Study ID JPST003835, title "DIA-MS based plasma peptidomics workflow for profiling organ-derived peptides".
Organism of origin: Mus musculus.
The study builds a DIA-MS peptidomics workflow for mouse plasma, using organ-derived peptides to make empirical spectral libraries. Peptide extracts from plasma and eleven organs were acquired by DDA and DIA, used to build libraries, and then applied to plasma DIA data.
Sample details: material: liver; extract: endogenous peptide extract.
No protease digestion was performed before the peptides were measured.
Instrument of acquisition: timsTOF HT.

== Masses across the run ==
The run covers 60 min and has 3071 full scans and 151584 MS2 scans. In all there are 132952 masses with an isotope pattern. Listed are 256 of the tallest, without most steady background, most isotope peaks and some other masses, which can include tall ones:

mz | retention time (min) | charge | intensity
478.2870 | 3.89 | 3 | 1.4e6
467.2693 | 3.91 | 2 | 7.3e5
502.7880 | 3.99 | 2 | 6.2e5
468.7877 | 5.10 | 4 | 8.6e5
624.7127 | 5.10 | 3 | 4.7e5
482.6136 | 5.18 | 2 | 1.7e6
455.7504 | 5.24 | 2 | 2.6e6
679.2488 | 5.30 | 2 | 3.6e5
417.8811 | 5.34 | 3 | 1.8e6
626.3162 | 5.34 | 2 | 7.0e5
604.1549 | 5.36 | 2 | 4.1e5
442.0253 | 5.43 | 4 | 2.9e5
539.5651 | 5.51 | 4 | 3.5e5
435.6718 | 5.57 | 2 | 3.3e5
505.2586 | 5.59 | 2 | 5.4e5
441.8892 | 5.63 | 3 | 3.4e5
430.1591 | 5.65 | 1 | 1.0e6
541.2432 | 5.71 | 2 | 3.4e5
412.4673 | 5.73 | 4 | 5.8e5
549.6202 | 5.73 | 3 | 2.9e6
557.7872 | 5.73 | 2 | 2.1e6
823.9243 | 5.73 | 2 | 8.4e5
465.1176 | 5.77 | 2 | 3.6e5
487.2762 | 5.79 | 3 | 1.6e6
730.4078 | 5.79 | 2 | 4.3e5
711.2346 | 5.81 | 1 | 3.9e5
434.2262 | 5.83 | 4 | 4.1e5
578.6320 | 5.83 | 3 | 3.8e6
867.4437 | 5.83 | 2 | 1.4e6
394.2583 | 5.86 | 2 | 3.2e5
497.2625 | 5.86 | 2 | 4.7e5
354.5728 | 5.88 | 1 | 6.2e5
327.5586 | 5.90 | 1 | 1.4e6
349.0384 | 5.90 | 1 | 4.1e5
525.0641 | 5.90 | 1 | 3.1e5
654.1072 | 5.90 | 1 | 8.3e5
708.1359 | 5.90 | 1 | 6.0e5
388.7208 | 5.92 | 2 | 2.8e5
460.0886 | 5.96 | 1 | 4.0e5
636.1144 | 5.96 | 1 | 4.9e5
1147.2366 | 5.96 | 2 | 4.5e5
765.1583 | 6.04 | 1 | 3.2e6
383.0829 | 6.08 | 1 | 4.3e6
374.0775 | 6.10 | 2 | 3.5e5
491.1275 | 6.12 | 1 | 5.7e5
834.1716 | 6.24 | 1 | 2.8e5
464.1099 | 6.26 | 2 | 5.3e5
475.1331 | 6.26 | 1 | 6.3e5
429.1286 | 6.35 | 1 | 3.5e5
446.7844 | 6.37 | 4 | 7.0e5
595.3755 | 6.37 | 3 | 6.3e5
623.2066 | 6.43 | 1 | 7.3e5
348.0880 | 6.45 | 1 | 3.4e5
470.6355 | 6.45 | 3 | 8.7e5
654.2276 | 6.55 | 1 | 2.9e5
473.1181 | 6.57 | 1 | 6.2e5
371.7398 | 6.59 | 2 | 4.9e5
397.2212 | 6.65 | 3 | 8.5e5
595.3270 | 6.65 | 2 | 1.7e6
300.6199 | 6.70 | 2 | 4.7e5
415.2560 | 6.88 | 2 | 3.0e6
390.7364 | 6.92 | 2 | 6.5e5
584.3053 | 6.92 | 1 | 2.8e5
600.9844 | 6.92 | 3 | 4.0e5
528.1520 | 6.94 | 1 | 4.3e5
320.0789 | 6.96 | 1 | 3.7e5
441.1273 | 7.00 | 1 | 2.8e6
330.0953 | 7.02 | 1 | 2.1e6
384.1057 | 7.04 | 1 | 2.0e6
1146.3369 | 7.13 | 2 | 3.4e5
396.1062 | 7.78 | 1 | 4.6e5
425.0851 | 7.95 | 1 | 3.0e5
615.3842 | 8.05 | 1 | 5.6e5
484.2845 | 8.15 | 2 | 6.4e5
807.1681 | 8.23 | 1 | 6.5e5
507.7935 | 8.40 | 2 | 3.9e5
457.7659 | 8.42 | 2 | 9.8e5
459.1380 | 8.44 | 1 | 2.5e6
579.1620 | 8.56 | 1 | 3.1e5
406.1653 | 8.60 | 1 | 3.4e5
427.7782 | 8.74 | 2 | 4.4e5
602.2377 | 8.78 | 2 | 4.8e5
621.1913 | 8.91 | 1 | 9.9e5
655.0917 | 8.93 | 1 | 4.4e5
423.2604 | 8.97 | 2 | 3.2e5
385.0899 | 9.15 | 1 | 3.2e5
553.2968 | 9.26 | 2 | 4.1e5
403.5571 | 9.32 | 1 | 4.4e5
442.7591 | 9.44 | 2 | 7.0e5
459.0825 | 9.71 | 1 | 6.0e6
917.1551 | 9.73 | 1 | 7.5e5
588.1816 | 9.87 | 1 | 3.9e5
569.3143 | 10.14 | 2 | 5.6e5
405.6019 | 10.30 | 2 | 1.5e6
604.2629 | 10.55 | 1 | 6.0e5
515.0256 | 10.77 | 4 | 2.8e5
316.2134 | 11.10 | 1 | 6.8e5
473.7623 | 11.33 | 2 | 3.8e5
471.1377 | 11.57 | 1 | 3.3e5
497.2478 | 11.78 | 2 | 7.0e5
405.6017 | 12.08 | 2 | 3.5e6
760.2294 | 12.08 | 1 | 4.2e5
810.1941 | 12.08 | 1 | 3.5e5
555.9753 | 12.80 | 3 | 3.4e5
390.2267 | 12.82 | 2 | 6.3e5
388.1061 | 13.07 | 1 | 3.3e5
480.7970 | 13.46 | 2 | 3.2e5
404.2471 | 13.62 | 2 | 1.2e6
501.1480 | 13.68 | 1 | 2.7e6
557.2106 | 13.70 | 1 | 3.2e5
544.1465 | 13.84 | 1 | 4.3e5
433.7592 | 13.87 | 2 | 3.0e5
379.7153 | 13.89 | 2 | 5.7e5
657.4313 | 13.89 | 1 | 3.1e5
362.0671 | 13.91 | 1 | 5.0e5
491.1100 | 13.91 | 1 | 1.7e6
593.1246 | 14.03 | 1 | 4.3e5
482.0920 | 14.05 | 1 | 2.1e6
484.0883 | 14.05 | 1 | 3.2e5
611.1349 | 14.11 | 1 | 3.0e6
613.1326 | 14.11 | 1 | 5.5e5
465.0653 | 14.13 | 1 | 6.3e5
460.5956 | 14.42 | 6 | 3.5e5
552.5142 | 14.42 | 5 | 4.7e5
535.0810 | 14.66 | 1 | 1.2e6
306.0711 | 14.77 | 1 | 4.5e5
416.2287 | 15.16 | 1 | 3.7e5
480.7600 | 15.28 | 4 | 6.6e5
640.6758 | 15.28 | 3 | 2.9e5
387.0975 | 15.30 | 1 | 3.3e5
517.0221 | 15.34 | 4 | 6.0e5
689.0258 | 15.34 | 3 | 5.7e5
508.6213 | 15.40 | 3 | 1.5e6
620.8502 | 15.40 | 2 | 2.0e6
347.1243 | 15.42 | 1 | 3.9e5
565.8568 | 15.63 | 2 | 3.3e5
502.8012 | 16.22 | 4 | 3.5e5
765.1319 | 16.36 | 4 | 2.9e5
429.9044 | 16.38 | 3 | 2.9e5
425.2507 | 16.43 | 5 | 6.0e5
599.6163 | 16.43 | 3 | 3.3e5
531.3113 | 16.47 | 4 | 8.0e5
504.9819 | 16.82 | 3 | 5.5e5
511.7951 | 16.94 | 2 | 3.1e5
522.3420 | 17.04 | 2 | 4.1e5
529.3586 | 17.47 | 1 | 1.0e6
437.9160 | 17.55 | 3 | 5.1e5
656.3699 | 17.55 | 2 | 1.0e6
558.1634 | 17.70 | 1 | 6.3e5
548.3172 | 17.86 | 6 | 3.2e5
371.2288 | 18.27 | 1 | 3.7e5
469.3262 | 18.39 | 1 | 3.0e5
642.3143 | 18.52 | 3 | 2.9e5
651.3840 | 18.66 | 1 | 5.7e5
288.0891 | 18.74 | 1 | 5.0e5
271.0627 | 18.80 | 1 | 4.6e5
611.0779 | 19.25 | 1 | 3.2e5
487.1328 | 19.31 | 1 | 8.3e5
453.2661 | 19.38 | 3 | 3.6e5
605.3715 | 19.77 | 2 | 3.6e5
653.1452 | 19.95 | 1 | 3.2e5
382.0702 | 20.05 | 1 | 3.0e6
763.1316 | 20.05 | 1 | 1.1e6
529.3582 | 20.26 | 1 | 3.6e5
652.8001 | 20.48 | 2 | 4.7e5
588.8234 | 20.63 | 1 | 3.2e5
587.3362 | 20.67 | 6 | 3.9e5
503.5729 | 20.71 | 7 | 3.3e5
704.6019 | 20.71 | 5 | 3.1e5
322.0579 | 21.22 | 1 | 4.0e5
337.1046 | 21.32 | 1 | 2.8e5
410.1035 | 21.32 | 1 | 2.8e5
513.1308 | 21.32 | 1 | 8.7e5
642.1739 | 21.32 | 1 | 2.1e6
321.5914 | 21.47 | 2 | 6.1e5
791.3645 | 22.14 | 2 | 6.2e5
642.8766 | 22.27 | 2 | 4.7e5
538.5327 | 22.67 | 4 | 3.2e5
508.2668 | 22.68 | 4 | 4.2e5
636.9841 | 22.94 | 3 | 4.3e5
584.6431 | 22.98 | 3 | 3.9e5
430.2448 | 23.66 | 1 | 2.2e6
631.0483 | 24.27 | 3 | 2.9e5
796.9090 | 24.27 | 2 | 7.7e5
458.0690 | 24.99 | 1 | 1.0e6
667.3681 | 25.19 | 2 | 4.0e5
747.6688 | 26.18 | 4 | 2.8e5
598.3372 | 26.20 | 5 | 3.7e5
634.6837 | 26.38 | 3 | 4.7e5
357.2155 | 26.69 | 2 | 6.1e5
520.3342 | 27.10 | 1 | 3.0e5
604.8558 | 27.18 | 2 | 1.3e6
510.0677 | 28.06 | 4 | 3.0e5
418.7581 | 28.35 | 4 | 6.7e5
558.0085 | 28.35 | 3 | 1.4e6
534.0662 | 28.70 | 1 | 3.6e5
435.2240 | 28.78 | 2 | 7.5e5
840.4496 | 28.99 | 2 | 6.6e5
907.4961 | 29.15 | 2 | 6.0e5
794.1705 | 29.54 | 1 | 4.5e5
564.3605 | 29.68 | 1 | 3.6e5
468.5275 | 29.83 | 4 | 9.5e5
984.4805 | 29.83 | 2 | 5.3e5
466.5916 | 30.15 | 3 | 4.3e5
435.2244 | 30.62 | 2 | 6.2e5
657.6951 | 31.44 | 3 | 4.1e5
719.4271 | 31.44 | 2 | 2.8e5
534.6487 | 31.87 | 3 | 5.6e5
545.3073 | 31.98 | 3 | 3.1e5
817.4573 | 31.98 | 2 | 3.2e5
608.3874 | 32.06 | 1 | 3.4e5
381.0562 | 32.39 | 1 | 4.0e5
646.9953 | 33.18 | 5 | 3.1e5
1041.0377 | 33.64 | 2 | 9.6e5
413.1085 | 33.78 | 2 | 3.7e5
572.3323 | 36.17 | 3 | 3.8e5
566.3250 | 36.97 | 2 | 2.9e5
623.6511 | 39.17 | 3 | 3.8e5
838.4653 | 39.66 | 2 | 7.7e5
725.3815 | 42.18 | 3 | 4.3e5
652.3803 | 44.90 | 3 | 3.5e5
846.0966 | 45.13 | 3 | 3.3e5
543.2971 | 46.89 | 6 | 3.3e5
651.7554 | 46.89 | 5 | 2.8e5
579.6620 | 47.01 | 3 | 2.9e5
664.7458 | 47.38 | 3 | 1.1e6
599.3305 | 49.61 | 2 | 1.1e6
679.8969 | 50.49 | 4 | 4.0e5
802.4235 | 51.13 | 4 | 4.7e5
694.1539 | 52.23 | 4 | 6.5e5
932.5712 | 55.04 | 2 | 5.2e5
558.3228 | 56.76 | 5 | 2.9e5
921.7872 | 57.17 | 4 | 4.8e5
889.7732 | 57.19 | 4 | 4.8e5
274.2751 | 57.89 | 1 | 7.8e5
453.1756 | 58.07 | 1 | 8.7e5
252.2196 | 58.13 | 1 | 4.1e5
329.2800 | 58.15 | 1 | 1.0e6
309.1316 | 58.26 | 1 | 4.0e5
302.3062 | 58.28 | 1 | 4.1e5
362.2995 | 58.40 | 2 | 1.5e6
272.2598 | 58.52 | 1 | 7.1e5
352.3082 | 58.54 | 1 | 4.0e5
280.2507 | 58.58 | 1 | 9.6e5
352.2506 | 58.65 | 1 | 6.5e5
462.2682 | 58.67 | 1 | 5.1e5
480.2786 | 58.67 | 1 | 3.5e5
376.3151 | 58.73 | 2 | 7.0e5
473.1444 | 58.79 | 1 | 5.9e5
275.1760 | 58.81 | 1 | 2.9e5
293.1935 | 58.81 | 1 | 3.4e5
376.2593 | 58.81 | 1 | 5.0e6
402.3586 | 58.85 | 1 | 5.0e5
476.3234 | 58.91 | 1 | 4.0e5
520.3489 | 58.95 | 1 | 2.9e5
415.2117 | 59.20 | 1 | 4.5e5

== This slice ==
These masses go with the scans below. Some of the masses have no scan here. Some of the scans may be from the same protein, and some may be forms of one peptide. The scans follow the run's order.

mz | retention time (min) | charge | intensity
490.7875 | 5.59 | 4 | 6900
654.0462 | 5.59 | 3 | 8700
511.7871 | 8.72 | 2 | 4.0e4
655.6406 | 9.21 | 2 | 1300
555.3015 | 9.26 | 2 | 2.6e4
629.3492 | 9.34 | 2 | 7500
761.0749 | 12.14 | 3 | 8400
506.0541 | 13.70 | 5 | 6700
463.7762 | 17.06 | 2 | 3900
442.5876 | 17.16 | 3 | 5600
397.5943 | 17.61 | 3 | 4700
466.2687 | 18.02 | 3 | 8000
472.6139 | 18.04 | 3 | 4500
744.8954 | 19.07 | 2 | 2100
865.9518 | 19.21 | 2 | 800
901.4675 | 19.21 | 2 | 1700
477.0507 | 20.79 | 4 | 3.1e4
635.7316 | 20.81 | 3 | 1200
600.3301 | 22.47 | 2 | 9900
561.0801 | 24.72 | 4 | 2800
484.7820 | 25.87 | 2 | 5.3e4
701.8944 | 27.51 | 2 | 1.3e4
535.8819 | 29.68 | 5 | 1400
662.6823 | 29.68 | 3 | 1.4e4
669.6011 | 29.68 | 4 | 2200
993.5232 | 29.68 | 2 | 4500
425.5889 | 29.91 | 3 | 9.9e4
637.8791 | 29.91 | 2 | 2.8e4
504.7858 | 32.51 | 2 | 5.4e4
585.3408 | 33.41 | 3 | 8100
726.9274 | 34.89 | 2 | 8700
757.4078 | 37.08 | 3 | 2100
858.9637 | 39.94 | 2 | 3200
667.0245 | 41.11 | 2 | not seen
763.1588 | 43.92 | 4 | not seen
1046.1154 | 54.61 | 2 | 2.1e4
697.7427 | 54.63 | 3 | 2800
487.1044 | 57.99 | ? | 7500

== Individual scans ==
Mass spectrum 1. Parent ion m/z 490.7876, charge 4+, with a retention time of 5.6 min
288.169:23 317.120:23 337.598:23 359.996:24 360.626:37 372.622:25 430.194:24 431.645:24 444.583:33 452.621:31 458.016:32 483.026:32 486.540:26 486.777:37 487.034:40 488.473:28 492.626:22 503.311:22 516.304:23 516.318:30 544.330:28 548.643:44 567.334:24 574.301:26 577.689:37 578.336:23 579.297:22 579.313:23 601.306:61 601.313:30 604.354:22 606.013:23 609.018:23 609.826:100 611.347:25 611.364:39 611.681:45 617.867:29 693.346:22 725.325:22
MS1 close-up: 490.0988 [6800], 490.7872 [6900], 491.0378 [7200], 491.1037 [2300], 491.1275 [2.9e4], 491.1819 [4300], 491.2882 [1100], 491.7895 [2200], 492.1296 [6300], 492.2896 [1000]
Call: KTTGKLIAQGRHTKHLGN
Confidence in the match: probable
Alternative assignments: nothing close
Annotated peaks:
574.301	y10²⁺
609.826	y11²⁺
444.583	y12³⁺
611.347	y17³⁺
516.318	b5
601.313	y11-NH3²⁺
611.681	y17³⁺ iso1

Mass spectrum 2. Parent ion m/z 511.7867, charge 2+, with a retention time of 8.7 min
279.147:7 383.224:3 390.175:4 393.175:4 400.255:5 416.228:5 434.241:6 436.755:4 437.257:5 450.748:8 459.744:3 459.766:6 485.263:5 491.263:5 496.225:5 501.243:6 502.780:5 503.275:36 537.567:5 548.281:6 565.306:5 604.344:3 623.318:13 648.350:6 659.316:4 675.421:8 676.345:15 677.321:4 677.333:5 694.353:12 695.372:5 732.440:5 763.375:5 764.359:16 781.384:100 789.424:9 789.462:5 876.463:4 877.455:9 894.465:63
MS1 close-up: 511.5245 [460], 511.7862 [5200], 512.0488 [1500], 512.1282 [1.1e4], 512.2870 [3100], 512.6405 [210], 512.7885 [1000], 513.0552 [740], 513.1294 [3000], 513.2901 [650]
Call: KLSAKFGGQS
Confidence in the match: confident
Alternative assignments: nothing close
Annotated peaks:
623.318	y6
694.353	y7
781.384	y8
894.465	y9
400.255	b4
675.421	b6
732.440	b7
789.462	b8
676.345	y7-H2O
677.321	y7-NH3
763.375	y8-H2O
764.359	y8-NH3
876.463	y9-H2O
383.224	b4-NH3
450.748	b9-NH3²⁺
502.780	p-H2O²⁺
503.275	p-NH3²⁺
390.175	int FGGQ
434.241	int SAKF

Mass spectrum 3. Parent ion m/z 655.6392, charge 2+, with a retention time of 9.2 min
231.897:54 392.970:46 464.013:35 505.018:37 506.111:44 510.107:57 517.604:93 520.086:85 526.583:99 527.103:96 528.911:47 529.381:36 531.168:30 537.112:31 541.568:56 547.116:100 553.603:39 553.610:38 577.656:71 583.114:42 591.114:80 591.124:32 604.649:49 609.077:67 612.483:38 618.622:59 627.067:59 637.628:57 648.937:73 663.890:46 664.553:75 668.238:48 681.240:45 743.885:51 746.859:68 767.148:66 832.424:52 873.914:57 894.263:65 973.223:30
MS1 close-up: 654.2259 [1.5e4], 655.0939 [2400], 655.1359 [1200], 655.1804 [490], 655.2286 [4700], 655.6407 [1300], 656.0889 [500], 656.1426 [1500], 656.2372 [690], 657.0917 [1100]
Call: no confident match

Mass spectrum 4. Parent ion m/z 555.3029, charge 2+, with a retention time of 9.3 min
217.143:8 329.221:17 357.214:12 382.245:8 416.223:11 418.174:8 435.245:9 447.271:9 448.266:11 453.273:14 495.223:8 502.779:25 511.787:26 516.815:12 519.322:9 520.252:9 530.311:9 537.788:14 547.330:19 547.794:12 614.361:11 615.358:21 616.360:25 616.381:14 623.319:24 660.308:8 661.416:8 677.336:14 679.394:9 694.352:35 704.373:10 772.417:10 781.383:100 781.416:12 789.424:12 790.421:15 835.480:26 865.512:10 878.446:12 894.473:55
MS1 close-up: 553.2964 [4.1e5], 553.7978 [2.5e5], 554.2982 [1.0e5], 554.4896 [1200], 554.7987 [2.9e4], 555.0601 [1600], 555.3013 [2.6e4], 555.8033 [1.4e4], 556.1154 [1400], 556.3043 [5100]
Compared with scan 2, this peptide measures about 87.03 Da heavier. The peaks in common include that scan's y6, y7, y8 and y9.
Call: SKLSAKFGGQS
Confidence in the match: confident
Alternative assignments: nothing close
Annotated peaks:
495.223	y5
623.319	y6
694.352	y7
781.383	y8
894.473	y9
511.787	y10²⁺
329.221	b3
502.779	b10²⁺
677.336	y7-NH3

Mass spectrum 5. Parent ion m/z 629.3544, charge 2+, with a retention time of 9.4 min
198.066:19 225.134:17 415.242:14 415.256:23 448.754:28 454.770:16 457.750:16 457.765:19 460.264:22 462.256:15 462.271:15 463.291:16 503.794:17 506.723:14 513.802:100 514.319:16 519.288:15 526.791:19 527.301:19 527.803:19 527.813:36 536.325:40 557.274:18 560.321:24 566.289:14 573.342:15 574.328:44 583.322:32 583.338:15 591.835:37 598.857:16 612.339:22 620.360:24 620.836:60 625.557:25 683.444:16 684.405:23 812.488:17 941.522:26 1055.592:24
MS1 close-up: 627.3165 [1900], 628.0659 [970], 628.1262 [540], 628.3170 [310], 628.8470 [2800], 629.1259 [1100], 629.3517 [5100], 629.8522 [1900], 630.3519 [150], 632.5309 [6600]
Call: SARQKLQELQG
Confidence in the match: confident
Alternative assignments: nothing close
Annotated peaks:
684.405	b6
812.488	b7
941.522	b8
527.803	b9²⁺
591.835	b10²⁺
462.256	b8-H2O²⁺
519.288	b9-NH3²⁺
583.322	b10-NH3²⁺
620.836	p-NH3²⁺

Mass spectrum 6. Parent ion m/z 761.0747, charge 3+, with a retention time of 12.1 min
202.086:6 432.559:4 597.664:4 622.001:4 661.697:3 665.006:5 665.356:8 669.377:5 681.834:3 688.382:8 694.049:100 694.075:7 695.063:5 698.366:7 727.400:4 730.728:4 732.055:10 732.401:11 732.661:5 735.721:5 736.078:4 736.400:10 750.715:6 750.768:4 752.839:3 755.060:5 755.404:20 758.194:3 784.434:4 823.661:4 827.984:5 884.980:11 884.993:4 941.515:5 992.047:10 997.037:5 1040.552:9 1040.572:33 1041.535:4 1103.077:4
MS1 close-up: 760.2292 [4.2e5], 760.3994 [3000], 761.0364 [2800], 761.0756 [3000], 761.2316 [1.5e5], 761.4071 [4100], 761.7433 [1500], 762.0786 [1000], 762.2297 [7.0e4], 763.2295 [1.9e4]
Call: SNPTLNEYHTRAKTHLKTLG
Confidence in the match: possible
Alternative assignments: nothing close
Annotated peaks:
884.980	y15²⁺
941.515	y16²⁺
992.047	y17²⁺
661.697	y17³⁺
1040.572	y18²⁺
694.049	y18³⁺
202.086	b2
755.404	p-NH3³⁺

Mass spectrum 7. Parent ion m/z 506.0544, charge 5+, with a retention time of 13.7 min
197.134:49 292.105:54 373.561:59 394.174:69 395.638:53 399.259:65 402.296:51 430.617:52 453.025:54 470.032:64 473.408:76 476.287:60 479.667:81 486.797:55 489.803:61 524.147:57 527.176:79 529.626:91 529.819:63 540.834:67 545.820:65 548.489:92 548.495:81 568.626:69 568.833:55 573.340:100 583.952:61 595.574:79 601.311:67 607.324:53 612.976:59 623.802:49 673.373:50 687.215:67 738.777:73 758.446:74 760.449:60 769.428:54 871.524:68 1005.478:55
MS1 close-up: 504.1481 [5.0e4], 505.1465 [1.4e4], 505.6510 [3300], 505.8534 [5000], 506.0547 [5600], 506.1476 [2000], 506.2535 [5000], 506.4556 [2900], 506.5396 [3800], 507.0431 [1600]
Call: M[Oxidation]NPVEHPFGGGNHQHIGKPSTIR
Confidence in the match: possible
Alternative assignments: nothing close
Annotated peaks:
476.287	y4
573.340	y5
758.446	y7
871.524	y8
568.833	y10²⁺

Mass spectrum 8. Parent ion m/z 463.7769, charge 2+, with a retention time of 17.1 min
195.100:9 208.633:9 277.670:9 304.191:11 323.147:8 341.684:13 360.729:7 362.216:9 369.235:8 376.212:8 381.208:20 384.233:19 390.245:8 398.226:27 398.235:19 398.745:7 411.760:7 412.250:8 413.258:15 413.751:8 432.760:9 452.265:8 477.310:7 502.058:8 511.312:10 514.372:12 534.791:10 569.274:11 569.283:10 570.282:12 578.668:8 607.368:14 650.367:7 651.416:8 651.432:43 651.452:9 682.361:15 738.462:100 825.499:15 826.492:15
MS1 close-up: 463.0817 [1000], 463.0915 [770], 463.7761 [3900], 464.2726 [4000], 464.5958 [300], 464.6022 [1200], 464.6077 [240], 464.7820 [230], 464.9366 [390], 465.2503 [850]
Call: TSSHRLLL
Confidence in the match: confident
Alternative assignments: nothing close
Annotated peaks:
514.372	y4
651.432	y5
738.462	y6
825.499	y7
413.258	y7²⁺
569.283	b5
682.361	b6
341.684	b6²⁺
398.226	b7²⁺
360.729	y6-H2O²⁺

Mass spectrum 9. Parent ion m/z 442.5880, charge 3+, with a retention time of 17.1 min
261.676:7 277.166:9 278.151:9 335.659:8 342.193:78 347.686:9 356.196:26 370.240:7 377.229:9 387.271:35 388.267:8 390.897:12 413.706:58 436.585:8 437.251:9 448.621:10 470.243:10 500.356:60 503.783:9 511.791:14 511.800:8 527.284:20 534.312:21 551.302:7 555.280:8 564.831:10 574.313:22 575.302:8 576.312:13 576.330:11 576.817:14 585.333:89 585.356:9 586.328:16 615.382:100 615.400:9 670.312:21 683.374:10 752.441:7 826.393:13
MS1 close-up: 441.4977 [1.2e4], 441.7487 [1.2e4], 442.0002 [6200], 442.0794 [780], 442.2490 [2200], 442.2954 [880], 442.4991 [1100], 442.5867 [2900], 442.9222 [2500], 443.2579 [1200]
Call: GVFRGGHDILVR
Confidence in the match: confident
Alternative assignments: nothing close
Annotated peaks:
387.271	y3
500.356	y4
615.382	y5
752.441	y6
511.800	y9²⁺
585.333	y10²⁺
574.313	b6
826.393	b8
413.706	b8²⁺
470.243	b9²⁺
576.312	b11²⁺
370.240	y3-NH3
576.330	y10-H2O²⁺
576.817	y10-NH3²⁺
436.585	p-H2O³⁺

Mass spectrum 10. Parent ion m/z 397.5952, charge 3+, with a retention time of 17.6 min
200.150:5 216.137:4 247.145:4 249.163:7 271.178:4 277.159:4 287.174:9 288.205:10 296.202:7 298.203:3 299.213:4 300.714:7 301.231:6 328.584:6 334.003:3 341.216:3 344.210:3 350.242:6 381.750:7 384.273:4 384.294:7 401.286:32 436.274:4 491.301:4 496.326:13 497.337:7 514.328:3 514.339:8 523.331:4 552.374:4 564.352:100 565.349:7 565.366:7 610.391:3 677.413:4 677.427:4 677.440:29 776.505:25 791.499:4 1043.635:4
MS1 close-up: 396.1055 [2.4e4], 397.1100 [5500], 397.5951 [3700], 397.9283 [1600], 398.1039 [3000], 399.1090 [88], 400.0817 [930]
Call: SKAKVIYLIR
Confidence in the match: confident
Alternative assignments: nothing close
Annotated peaks:
288.205	y2
401.286	y3
564.352	y4
677.440	y5
776.505	y6
552.374	y9²⁺
216.137	b2
287.174	b3
514.339	b5
271.178	y2-NH3
496.326	b5-H2O
249.163	b5-NH3²⁺
610.391	b6-NH3
277.159	int IY

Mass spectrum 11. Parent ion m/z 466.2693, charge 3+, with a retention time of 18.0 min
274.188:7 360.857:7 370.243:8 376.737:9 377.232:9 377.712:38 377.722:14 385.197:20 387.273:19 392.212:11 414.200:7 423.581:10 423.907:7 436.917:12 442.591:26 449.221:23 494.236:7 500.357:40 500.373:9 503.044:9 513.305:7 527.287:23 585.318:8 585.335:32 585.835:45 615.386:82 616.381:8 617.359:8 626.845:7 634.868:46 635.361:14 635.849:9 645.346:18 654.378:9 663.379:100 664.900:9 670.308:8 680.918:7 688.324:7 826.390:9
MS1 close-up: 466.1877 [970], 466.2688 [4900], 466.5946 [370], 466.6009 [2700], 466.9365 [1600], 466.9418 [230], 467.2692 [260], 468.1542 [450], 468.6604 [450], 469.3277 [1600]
Compared with scan 9, this peptide measures about 71.04 Da heavier. Recurring here: that scan's y3, y4, y5 and y10²⁺. Shifted by that mass, divided by the ion's charge: that scan's b6 to 645.346 (b7 here), b8²⁺ to 449.221 (b9²⁺ here).
Call: AGVFRGGHDILVR
Confidence in the match: confident
Alternative assignments: nothing close
Annotated peaks:
274.188	y2
387.273	y3
500.357	y4
615.386	y5
585.335	y10²⁺
634.868	y11²⁺
423.581	y11³⁺
663.379	y12²⁺
442.591	y12³⁺
645.346	b7
449.221	b9²⁺
370.243	y3-NH3
654.378	y12-H2O²⁺
585.835	y10²⁺ iso1

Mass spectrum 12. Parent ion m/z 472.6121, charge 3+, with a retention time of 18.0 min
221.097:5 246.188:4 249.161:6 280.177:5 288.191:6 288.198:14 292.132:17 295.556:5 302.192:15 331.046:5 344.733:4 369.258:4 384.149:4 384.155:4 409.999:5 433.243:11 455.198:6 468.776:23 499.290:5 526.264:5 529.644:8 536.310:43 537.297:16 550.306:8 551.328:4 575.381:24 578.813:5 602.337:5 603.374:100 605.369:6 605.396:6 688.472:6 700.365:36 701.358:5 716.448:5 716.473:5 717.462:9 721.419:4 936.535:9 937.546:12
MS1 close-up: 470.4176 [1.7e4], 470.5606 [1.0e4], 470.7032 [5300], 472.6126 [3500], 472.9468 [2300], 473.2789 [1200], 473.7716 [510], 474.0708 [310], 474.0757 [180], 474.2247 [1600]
Call: LVRPHIYGYAVK
Confidence in the match: confident
Alternative assignments: nothing close
Annotated peaks:
537.297	y5
700.365	y6
602.337	y10²⁺
369.258	b3
603.374	b5
302.192	b5²⁺
716.448	b6
936.535	b8
468.776	b8²⁺
550.306	b9²⁺
575.381	a5
292.132	int GYA
384.155	int YGY

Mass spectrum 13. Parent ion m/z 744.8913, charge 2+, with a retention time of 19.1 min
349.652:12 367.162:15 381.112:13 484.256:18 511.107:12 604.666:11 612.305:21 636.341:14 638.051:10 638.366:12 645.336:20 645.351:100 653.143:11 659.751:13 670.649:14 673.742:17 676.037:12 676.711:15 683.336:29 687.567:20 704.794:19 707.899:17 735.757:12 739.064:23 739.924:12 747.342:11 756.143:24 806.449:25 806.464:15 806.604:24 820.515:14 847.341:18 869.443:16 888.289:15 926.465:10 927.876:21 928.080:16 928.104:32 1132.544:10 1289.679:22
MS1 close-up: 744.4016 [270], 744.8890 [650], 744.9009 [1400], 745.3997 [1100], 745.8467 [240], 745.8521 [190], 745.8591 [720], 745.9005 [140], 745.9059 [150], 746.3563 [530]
Call: AQPSVEAPAPPRPTA
Confidence in the match: probable
Alternative assignments: nothing close
Annotated peaks:
638.366	y6
806.449	y8
1289.679	y13
645.351	y13²⁺
612.305	b6
683.336	b7
636.341	y13-H2O²⁺
367.162	b4-NH3

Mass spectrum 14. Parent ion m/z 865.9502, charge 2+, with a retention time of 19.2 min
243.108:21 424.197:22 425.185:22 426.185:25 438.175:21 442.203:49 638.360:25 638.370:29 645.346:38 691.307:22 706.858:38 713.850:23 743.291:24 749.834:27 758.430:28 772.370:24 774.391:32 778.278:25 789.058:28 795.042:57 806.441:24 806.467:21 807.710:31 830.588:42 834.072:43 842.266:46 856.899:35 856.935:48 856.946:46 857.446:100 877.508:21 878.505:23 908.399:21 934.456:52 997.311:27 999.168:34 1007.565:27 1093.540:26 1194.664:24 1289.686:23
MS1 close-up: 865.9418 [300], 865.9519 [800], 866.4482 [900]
Relative to scan 13, this peptide measures about 242.12 Da heavier. Shared peaks include scan 13's y6, y8, y13 and y13²⁺.
Call: QGGAQPSVEAPAPPRPTA
Confidence in the match: possible
Alternative assignments: nothing close
Annotated peaks:
638.360	y6
806.441	y8
1289.686	y13
645.346	y13²⁺
243.108	b3
442.203	b5
1093.540	b12
424.197	b5-H2O
908.399	b10-NH3
713.850	b15-NH3²⁺
856.935	p-H2O²⁺

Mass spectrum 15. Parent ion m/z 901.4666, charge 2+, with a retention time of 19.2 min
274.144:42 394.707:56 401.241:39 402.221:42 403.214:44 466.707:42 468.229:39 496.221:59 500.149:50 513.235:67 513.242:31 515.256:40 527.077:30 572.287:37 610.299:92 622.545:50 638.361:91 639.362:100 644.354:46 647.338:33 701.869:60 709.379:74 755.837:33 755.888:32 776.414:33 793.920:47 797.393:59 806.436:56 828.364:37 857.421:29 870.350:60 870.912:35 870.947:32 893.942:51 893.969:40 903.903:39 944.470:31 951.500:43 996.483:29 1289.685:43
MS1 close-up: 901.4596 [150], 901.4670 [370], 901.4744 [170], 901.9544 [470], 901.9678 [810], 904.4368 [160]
Compared with scan 13, this peptide measures about 313.15 Da heavier. The peaks in common include that scan's y6, y8 and y13. Moved by the same mass: scan 13's b7 to 996.483 (b11 here).
Call: AQGGAQPSVEAPAPPRPTA
Confidence in the match: probable
Alternative assignments: nothing close
Annotated peaks:
638.361	y6
806.436	y8
1289.685	y13
709.379	y14²⁺
513.242	b6
610.299	b7
996.483	b11
857.421	y18-NH3²⁺
496.221	b6-NH3

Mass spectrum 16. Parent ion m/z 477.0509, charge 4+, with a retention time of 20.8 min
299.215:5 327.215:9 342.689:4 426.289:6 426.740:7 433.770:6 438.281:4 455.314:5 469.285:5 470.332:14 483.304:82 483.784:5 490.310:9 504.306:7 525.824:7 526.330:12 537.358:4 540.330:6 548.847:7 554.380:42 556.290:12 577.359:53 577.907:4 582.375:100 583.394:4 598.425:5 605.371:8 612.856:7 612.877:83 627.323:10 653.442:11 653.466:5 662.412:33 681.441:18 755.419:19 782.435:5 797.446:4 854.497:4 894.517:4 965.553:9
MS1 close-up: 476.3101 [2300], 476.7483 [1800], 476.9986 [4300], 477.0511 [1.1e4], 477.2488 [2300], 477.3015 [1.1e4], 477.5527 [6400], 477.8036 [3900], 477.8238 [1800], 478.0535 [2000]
Call: RAVVGVVAGGGRIDKPILK
Confidence in the match: confident
Alternative assignments: nothing close
Annotated peaks:
470.332	y4
598.425	y5
548.847	y10²⁺
577.359	y11²⁺
612.877	y12²⁺
662.412	y13²⁺
327.215	b3
426.289	b4
483.304	b5
582.375	b6
681.441	b7
433.770	b10²⁺
540.330	b12²⁺
299.215	a3
554.380	a6

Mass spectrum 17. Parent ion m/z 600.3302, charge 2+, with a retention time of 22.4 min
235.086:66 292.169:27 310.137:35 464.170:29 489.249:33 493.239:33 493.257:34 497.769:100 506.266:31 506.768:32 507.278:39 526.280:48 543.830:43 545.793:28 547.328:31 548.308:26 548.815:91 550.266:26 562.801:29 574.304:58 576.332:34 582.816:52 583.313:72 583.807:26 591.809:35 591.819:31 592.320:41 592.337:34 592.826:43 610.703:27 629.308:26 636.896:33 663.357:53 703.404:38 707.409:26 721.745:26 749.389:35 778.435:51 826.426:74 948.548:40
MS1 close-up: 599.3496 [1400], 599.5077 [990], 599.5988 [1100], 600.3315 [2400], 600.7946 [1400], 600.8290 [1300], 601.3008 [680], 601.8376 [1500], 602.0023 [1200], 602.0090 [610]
Call: NHGIAGLYKGLG
Confidence in the match: confident
Alternative assignments: nothing close
Annotated peaks:
707.409	y7
778.435	y8
948.548	y10
493.257	b5
550.266	b6
663.357	b7
826.426	b8
506.266	b10²⁺
235.086	b2-NH3
591.819	p-NH3²⁺
506.768	b10²⁺ iso1
592.320	p-NH3²⁺ iso1
592.826	p-NH3²⁺ iso2

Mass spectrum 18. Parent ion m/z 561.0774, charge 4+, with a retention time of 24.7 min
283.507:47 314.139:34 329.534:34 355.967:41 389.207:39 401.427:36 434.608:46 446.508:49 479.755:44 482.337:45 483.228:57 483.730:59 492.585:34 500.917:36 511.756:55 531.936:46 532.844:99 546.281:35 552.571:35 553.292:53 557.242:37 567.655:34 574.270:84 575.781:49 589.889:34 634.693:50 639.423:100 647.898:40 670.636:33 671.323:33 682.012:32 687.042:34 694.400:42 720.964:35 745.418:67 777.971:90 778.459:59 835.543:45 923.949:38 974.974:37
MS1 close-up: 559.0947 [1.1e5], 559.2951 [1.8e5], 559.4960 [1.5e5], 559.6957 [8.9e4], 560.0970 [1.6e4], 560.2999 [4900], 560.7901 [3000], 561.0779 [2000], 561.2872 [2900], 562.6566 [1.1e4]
Call: GHHELIDYVITKGKVIYKK
Confidence in the match: probable
Alternative assignments: nothing close
Annotated peaks:
835.543	y7
532.844	y9²⁺
777.971	y13²⁺
574.270	b5
483.228	b8²⁺
314.139	b3-H2O
546.281	a5
483.730	b8²⁺ iso1

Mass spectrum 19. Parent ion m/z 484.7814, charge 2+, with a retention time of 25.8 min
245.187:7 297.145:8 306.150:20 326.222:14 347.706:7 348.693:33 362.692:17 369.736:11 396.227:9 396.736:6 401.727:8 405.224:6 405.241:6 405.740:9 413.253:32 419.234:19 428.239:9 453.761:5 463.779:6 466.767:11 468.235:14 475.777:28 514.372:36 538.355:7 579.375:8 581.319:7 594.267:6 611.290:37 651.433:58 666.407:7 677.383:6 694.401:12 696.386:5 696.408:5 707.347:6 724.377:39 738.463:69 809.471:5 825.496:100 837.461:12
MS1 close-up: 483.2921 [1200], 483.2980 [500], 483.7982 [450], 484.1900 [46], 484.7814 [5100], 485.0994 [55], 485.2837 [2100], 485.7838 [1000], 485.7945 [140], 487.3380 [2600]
Compared with scan 8, the neutral mass is about 42.01 Da heavier. Recurring here: scan 8's y4, y5, y6, y7 and y7²⁺. Shifted by that mass, divided by the ion's charge: that scan's b5 to 611.290, b6 to 724.377, b6²⁺ to 362.692, b7²⁺ to 419.234.
Call: [Acetyl]-TSSHRLLL
Confidence in the match: confident
Alternative assignments: nothing close
Annotated peaks:
245.187	y2
514.372	y4
651.433	y5
326.222	y5²⁺
738.463	y6
369.736	y6²⁺
825.496	y7
413.253	y7²⁺
611.290	b5
306.150	b5²⁺
724.377	b6
362.692	b6²⁺
837.461	b7
419.234	b7²⁺
594.267	b5-NH3
297.145	b5-H2O²⁺
707.347	b6-NH3
696.386	a6
809.471	a7
475.777	p-H2O²⁺
468.235	int SSHR

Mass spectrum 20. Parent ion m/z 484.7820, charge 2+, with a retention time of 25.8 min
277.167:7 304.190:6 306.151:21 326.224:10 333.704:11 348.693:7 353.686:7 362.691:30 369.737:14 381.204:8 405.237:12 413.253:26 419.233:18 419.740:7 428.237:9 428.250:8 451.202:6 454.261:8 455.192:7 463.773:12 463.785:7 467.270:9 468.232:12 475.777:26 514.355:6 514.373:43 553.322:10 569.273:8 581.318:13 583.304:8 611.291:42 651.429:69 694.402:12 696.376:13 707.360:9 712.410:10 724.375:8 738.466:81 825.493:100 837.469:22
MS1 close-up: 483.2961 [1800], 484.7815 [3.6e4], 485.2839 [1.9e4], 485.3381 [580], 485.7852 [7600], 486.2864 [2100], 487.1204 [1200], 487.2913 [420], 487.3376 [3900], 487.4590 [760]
Same precursor as scan 19 and at about the same time. Recurring here: scan 19's b7²⁺, y4, y5, y5²⁺, y6, y6²⁺, y7 and y7²⁺.
Call: [Acetyl]-TSSHRLLL
Confidence in the match: confident
Alternative assignments: nothing close
Annotated peaks:
514.373	y4
651.429	y5
326.224	y5²⁺
738.466	y6
369.737	y6²⁺
825.493	y7
413.253	y7²⁺
455.192	b4
611.291	b5
306.151	b5²⁺
724.375	b6
362.691	b6²⁺
837.469	b7
419.233	b7²⁺
707.360	b6-NH3
353.686	b6-H2O²⁺
475.777	p-H2O²⁺
381.204	int SHR
468.232	int SSHR

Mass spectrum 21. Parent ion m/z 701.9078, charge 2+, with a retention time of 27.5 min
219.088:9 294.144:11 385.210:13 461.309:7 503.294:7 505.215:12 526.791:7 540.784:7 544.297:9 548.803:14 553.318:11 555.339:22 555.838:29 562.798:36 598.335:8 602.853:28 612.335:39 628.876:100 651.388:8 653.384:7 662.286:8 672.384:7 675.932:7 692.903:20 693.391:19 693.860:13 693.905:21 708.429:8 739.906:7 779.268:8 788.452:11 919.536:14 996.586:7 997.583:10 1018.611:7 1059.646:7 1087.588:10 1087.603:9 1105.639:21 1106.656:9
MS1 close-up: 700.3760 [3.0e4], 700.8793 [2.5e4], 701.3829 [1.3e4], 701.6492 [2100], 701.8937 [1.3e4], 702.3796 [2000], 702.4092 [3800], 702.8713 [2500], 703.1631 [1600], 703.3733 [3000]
Call: PTVSVKRDLLFQ
Confidence in the match: confident
Alternative assignments: nothing close
Annotated peaks:
294.144	y2
919.536	y7
1018.611	y8
1105.639	y9
553.318	y9²⁺
602.853	y10²⁺
653.384	y11²⁺
385.210	b4
996.586	b9
555.339	b10²⁺
628.876	b11²⁺
503.294	y4-NH3
692.903	p-H2O²⁺
693.391	p-NH3²⁺
555.838	b10²⁺ iso1

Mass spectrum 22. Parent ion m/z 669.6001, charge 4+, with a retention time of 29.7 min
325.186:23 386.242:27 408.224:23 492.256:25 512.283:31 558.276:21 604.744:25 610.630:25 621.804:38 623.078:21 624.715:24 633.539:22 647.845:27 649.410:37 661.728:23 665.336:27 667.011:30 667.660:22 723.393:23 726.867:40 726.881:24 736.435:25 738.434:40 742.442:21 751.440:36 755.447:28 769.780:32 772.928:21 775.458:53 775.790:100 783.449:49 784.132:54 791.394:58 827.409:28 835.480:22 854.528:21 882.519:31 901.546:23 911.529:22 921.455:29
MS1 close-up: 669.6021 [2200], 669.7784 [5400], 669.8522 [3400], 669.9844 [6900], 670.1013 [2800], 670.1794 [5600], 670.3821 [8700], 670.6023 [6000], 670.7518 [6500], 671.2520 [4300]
Call: STHNKQRFDQPLEASTWLKNFK
Confidence in the match: probable
Alternative assignments: nothing close
Annotated peaks:
408.224	y3
649.410	y5
835.480	y6
512.283	y8²⁺
621.804	b10²⁺
726.867	b12²⁺
791.394	b13²⁺
665.336	p-NH3⁴⁺

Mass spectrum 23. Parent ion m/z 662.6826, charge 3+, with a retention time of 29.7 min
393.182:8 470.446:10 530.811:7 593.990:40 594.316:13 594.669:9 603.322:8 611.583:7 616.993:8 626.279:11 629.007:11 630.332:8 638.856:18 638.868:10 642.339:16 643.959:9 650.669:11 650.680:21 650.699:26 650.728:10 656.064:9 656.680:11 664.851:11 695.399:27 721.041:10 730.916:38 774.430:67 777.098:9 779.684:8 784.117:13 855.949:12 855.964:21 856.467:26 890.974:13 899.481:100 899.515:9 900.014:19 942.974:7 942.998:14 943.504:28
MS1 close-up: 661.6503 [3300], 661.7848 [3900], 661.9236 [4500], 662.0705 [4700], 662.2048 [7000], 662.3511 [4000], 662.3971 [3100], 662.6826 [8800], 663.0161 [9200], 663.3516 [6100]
Call: TSSYSALSEPSRVRALVY
Confidence in the match: probable
Alternative assignments: nothing close
Annotated peaks:
638.856	y11²⁺
695.399	y12²⁺
730.916	y13²⁺
774.430	y14²⁺
855.964	y15²⁺
899.481	y16²⁺
942.998	y17²⁺
890.974	y16-NH3²⁺
656.680	p-H2O³⁺
856.467	y15²⁺ iso1
943.504	y17²⁺ iso1

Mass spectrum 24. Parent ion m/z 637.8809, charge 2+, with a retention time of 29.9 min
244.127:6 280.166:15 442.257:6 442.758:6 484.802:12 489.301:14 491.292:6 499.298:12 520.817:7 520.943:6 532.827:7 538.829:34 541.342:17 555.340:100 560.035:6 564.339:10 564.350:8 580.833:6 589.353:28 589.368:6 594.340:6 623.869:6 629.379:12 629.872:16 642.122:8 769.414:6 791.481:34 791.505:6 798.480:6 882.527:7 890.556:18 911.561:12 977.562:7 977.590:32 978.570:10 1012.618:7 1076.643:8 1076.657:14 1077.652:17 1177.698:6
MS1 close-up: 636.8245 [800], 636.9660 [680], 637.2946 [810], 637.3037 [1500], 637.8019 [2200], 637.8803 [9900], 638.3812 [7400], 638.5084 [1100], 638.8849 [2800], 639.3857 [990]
Compared with scan 21, this peptide measures about 128.05 Da lighter. Shared peaks include that scan's b10²⁺. Shifted by that mass, divided by the ion's charge: scan 21's y7 to 791.481 (y6 here), y8 to 890.556 (y7 here), y9 to 977.590 (y8 here), y9²⁺ to 489.301 (y8²⁺ here), y10²⁺ to 538.829 (y9²⁺ here).
Call: PTVSVKRDLLF
Confidence in the match: confident
Alternative assignments: nothing close
Annotated peaks:
791.481	y6
890.556	y7
977.590	y8
489.301	y8²⁺
1076.643	y9
538.829	y9²⁺
1177.698	y10
589.353	y10²⁺
442.257	b8²⁺
555.340	b10²⁺
580.833	y10-NH3²⁺
280.166	b3-H2O
978.570	b9-H2O
499.298	int VKRD
442.758	b8²⁺ iso1

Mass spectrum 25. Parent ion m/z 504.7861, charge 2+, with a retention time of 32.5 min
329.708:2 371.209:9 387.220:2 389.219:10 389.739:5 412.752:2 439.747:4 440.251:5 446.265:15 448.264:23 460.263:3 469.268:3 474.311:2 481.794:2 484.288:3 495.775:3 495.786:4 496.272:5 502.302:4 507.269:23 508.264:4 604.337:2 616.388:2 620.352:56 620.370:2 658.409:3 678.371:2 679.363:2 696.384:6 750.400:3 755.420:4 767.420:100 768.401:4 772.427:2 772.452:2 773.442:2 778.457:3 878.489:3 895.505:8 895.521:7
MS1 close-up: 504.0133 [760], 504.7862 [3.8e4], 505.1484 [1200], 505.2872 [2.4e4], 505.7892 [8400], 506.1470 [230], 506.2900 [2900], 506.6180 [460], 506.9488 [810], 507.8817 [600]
Call: [Acetyl]-AKFIRNFA
Confidence in the match: confident
Alternative assignments: nothing close
Annotated peaks:
507.269	y4
620.352	y5
767.420	y6
895.521	y7
448.264	y7²⁺
389.219	b3
502.302	b4
658.409	b5
329.708	b5²⁺
772.452	b6
460.263	b7²⁺
750.400	y6-NH3
878.489	y7-NH3
439.747	y7-NH3²⁺
371.209	b3-H2O
484.288	b4-H2O
755.420	b6-NH3
474.311	a4
495.775	p-H2O²⁺
496.272	p-NH3²⁺

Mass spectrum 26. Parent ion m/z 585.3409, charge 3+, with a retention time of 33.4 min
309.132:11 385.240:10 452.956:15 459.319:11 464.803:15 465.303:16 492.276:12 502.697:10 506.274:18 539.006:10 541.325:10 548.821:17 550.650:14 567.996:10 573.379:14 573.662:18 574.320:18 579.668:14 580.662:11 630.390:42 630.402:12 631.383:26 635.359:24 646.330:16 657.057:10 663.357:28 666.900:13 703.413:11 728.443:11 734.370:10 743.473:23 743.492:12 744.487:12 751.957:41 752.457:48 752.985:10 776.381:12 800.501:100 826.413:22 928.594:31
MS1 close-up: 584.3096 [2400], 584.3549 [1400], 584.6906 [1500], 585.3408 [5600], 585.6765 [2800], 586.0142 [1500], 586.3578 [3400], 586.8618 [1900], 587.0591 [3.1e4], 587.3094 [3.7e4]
Compared with scan 17, this peptide measures about 554.36 Da heavier. Shared peaks include scan 17's b7, b8 and b10²⁺.
Call: NHGIAGLYKGLGATLLR
Confidence in the match: confident
Alternative assignments: nothing close
Annotated peaks:
573.379	y5
630.390	y6
743.473	y7
800.501	y8
928.594	y9
464.803	y9²⁺
631.383	y12²⁺
666.900	y13²⁺
751.957	y15²⁺
309.132	b3
663.357	b7
826.413	b8
506.274	b10²⁺
646.330	b7-NH3
635.359	a7
579.668	p-NH3³⁺
465.303	y9²⁺ iso1
752.457	y15²⁺ iso1

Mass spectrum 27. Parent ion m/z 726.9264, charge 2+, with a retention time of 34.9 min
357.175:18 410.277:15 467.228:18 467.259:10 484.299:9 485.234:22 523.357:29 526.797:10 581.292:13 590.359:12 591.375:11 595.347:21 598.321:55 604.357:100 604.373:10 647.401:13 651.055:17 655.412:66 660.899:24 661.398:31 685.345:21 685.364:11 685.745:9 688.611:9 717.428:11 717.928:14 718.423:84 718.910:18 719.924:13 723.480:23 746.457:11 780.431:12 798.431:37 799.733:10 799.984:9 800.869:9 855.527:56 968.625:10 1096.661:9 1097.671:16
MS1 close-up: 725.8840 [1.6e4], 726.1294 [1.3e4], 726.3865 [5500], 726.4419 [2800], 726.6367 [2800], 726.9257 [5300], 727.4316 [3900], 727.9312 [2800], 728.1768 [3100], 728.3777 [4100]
Call: [Acetyl]-ADKQISLPAKLIN
Confidence in the match: confident
Alternative assignments: nothing close
Annotated peaks:
655.412	y6
855.527	y8
968.625	y9
1096.661	y10
357.175	b3
485.234	b4
598.321	b5
685.345	b6
798.431	b7
604.357	b11²⁺
660.899	b12²⁺
604.373	y11-NH3²⁺
661.398	y12-H2O²⁺
467.228	b4-H2O
581.292	b5-NH3
780.431	b7-H2O
595.347	b11-H2O²⁺
717.928	p-H2O²⁺
718.423	p-NH3²⁺
410.277	int LPAK
523.357	int PAKLI

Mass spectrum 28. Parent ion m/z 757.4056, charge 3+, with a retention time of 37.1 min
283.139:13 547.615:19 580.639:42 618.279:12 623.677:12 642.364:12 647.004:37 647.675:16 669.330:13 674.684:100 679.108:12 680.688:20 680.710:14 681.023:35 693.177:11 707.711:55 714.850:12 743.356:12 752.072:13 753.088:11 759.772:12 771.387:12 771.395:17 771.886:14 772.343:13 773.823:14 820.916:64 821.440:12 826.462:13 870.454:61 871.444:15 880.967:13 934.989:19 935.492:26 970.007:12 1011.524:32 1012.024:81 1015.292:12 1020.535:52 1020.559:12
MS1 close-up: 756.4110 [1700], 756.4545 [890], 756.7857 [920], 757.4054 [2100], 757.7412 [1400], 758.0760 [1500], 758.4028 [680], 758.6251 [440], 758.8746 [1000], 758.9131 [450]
Call: MVQSKRDIEDPEIVVQATVL
Confidence in the match: probable
Alternative assignments: nothing close
Annotated peaks:
1020.559	y18²⁺
680.710	y18³⁺
714.850	b12²⁺
771.387	b13²⁺
820.916	b14²⁺
870.454	b15²⁺
970.007	b17²⁺
1020.535	b18²⁺
1011.524	b18-H2O²⁺
1012.024	b18-NH3²⁺
771.886	b13²⁺ iso1

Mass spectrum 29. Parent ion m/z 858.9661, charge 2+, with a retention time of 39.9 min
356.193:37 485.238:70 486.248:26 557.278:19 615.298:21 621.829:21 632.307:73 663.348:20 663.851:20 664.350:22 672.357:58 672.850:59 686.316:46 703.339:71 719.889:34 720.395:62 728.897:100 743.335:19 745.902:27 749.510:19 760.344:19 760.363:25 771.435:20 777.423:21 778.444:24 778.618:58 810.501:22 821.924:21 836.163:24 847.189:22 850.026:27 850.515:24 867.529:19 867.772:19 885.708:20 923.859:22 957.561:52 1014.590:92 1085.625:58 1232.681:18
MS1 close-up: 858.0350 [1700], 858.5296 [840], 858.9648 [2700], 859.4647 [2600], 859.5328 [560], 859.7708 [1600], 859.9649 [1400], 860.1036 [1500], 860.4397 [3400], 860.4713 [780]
Call: NLQEFAGPSGKLTLLE
Confidence in the match: confident
Alternative assignments: nothing close
Annotated peaks:
957.561	y9
1014.590	y10
1085.625	y11
1232.681	y12
356.193	b3
485.238	b4
632.307	b5
703.339	b6
760.363	b7
621.829	b12²⁺
672.357	b13²⁺
728.897	b14²⁺
672.850	y13-NH3²⁺
686.316	b6-NH3
743.335	b7-NH3
663.348	b13-H2O²⁺
663.851	b13-NH3²⁺
719.889	b14-H2O²⁺
664.350	b13-NH3²⁺ iso1

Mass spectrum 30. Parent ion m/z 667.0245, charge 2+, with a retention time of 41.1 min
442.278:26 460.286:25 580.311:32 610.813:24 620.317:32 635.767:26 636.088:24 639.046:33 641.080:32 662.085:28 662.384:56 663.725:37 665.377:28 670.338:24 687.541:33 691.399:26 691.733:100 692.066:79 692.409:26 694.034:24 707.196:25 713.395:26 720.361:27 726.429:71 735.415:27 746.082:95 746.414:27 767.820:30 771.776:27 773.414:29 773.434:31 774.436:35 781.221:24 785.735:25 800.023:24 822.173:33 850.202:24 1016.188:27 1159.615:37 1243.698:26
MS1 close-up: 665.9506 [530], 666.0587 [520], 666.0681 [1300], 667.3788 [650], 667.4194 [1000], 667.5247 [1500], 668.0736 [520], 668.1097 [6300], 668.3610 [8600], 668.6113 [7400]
Call: unknown

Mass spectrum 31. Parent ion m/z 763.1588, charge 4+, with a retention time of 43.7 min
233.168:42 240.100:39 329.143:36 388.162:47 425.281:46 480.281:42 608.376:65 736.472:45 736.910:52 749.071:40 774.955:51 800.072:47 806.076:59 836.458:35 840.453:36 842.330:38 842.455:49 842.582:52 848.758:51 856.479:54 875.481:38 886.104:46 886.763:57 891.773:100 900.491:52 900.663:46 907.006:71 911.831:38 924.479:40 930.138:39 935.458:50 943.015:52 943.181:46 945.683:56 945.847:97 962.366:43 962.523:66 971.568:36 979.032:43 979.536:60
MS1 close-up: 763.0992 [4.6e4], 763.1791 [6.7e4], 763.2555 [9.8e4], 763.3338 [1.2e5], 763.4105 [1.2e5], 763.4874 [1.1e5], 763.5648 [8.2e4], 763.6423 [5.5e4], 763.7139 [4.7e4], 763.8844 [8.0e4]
Call: unidentified

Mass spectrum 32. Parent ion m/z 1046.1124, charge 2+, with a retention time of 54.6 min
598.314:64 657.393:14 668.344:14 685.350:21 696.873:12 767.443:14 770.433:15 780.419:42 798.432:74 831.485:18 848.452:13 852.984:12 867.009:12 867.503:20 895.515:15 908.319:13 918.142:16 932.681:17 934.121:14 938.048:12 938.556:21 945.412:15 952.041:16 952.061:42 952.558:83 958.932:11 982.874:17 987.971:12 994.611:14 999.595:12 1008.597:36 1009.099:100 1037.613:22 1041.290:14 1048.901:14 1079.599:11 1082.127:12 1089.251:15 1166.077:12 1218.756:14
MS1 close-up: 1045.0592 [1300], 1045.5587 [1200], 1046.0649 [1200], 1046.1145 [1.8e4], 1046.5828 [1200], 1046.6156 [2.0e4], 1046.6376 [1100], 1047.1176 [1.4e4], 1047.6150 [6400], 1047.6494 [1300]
Against scan 27, this peptide measures about 638.37 Da heavier. Shared peaks include that scan's b5, b6 and b7.
Call: [Acetyl]-ADKQISLPAKLINGGIAGLIG
Confidence in the match: probable
Alternative assignments: nothing close
Annotated peaks:
657.393	y8
598.314	b5
685.350	b6
798.432	b7
831.485	b16²⁺
867.009	b17²⁺
895.515	b18²⁺
952.061	b19²⁺
1008.597	b20²⁺
867.503	y10-NH3
780.419	b7-H2O
999.595	b20-H2O²⁺
1037.613	p-NH3²⁺
952.558	b19²⁺ iso1

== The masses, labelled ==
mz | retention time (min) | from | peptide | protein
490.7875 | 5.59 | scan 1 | KTTGKLIAQGRHTKHLGN | Acot13
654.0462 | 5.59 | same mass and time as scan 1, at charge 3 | KTTGKLIAQGRHTKHLGN | Acot13
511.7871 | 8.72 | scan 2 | KLSAKFGGQS | St13
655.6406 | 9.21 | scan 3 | unknown | -
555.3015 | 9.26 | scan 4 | SKLSAKFGGQS | St13
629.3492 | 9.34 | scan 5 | SARQKLQELQG | Apoa1
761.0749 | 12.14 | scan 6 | SNPTLNEYHTRAKTHLKTLG (uncertain) | Apoa1, if the peptide is right
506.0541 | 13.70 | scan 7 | M[Oxidation]NPVEHPFGGGNHQHIGKPSTIR (uncertain) | Rpl8, if the peptide is right
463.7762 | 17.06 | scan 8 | TSSHRLLL | Amdhd1
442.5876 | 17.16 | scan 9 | GVFRGGHDILVR | Copg1
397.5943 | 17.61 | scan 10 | SKAKVIYLIR | Sult2a6 (or a close relative)
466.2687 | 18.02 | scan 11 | AGVFRGGHDILVR | Copg1
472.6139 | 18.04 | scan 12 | LVRPHIYGYAVK | Tmt1a2
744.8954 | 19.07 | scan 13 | AQPSVEAPAPPRPTA | Slc25a22
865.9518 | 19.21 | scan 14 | QGGAQPSVEAPAPPRPTA (uncertain) | Slc25a22, if the peptide is right
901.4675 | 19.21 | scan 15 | AQGGAQPSVEAPAPPRPTA | Slc25a22
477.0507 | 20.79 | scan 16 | RAVVGVVAGGGRIDKPILK | Rpl8
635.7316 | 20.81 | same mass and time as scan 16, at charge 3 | RAVVGVVAGGGRIDKPILK | Rpl8
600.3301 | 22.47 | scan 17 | NHGIAGLYKGLG | Slc25a22
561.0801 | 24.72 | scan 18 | GHHELIDYVITKGKVIYKK | Amdhd1
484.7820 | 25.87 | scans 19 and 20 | [Acetyl]-TSSHRLLL | Amdhd1
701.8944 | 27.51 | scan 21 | PTVSVKRDLLFQ | Farsb
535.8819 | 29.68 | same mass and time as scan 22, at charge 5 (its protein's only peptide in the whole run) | STHNKQRFDQPLEASTWLKNFK | Dap3 (rests on one peptide)
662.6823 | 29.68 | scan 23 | TSSYSALSEPSRVRALVY | Mecr
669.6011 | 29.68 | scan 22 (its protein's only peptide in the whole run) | STHNKQRFDQPLEASTWLKNFK | Dap3 (rests on one peptide)
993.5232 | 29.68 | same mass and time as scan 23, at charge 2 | TSSYSALSEPSRVRALVY | Mecr
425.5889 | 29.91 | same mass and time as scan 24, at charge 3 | PTVSVKRDLLF | Farsb
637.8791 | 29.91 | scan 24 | PTVSVKRDLLF | Farsb
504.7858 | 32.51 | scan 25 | [Acetyl]-AKFIRNFA | Atp5mg
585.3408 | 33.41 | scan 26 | NHGIAGLYKGLGATLLR | Slc25a22
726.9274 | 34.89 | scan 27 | [Acetyl]-ADKQISLPAKLIN | Slc25a22
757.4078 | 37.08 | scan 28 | MVQSKRDIEDPEIVVQATVL | Pdxk
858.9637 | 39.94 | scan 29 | NLQEFAGPSGKLTLLE | Tmt1a2
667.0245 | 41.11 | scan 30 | unknown | -
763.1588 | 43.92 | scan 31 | unknown | -
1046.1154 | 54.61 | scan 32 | [Acetyl]-ADKQISLPAKLINGGIAGLIG | Slc25a22
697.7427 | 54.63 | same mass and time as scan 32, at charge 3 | [Acetyl]-ADKQISLPAKLINGGIAGLIG | Slc25a22
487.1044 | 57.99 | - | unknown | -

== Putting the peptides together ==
- Scans 2 and 4: 2 peptides of Hsc70-interacting protein (St13, Q99L47). These scans cover residues 361-371 of its 371 residues.
- Scans 8, 18, 19 and 20: 2 peptides of Probable imidazolonepropionase (Amdhd1, Q9DBA8). These scans cover residues 2-9 and 408-426 of its 426 residues.
- Scans 9 and 11: 2 peptides of Coatomer subunit gamma-1 (Copg1, Q9QZE5). These scans cover residues 831-843 of its 874 residues.
- Scans 12 and 29: 2 peptides of Thiol methyltransferase 1A2 (Tmt1a2, Q76I24). These scans cover residues 61-76 and 233-244 of its 244 residues.
- Scans 13, 15, 17, 26, 27 and 32: 6 peptides of Mitochondrial glutamate carrier 1 (Slc25a22, Q9D6M3). These scans cover residues 2-22, 152-170 and 180-196 of its 323 residues. Scan 14 may belong here too.
- Scans 21 and 24: 2 peptides of Phenylalanine--tRNA ligase beta subunit (Farsb, Q9WUA2). These scans cover residues 2-13 of its 589 residues.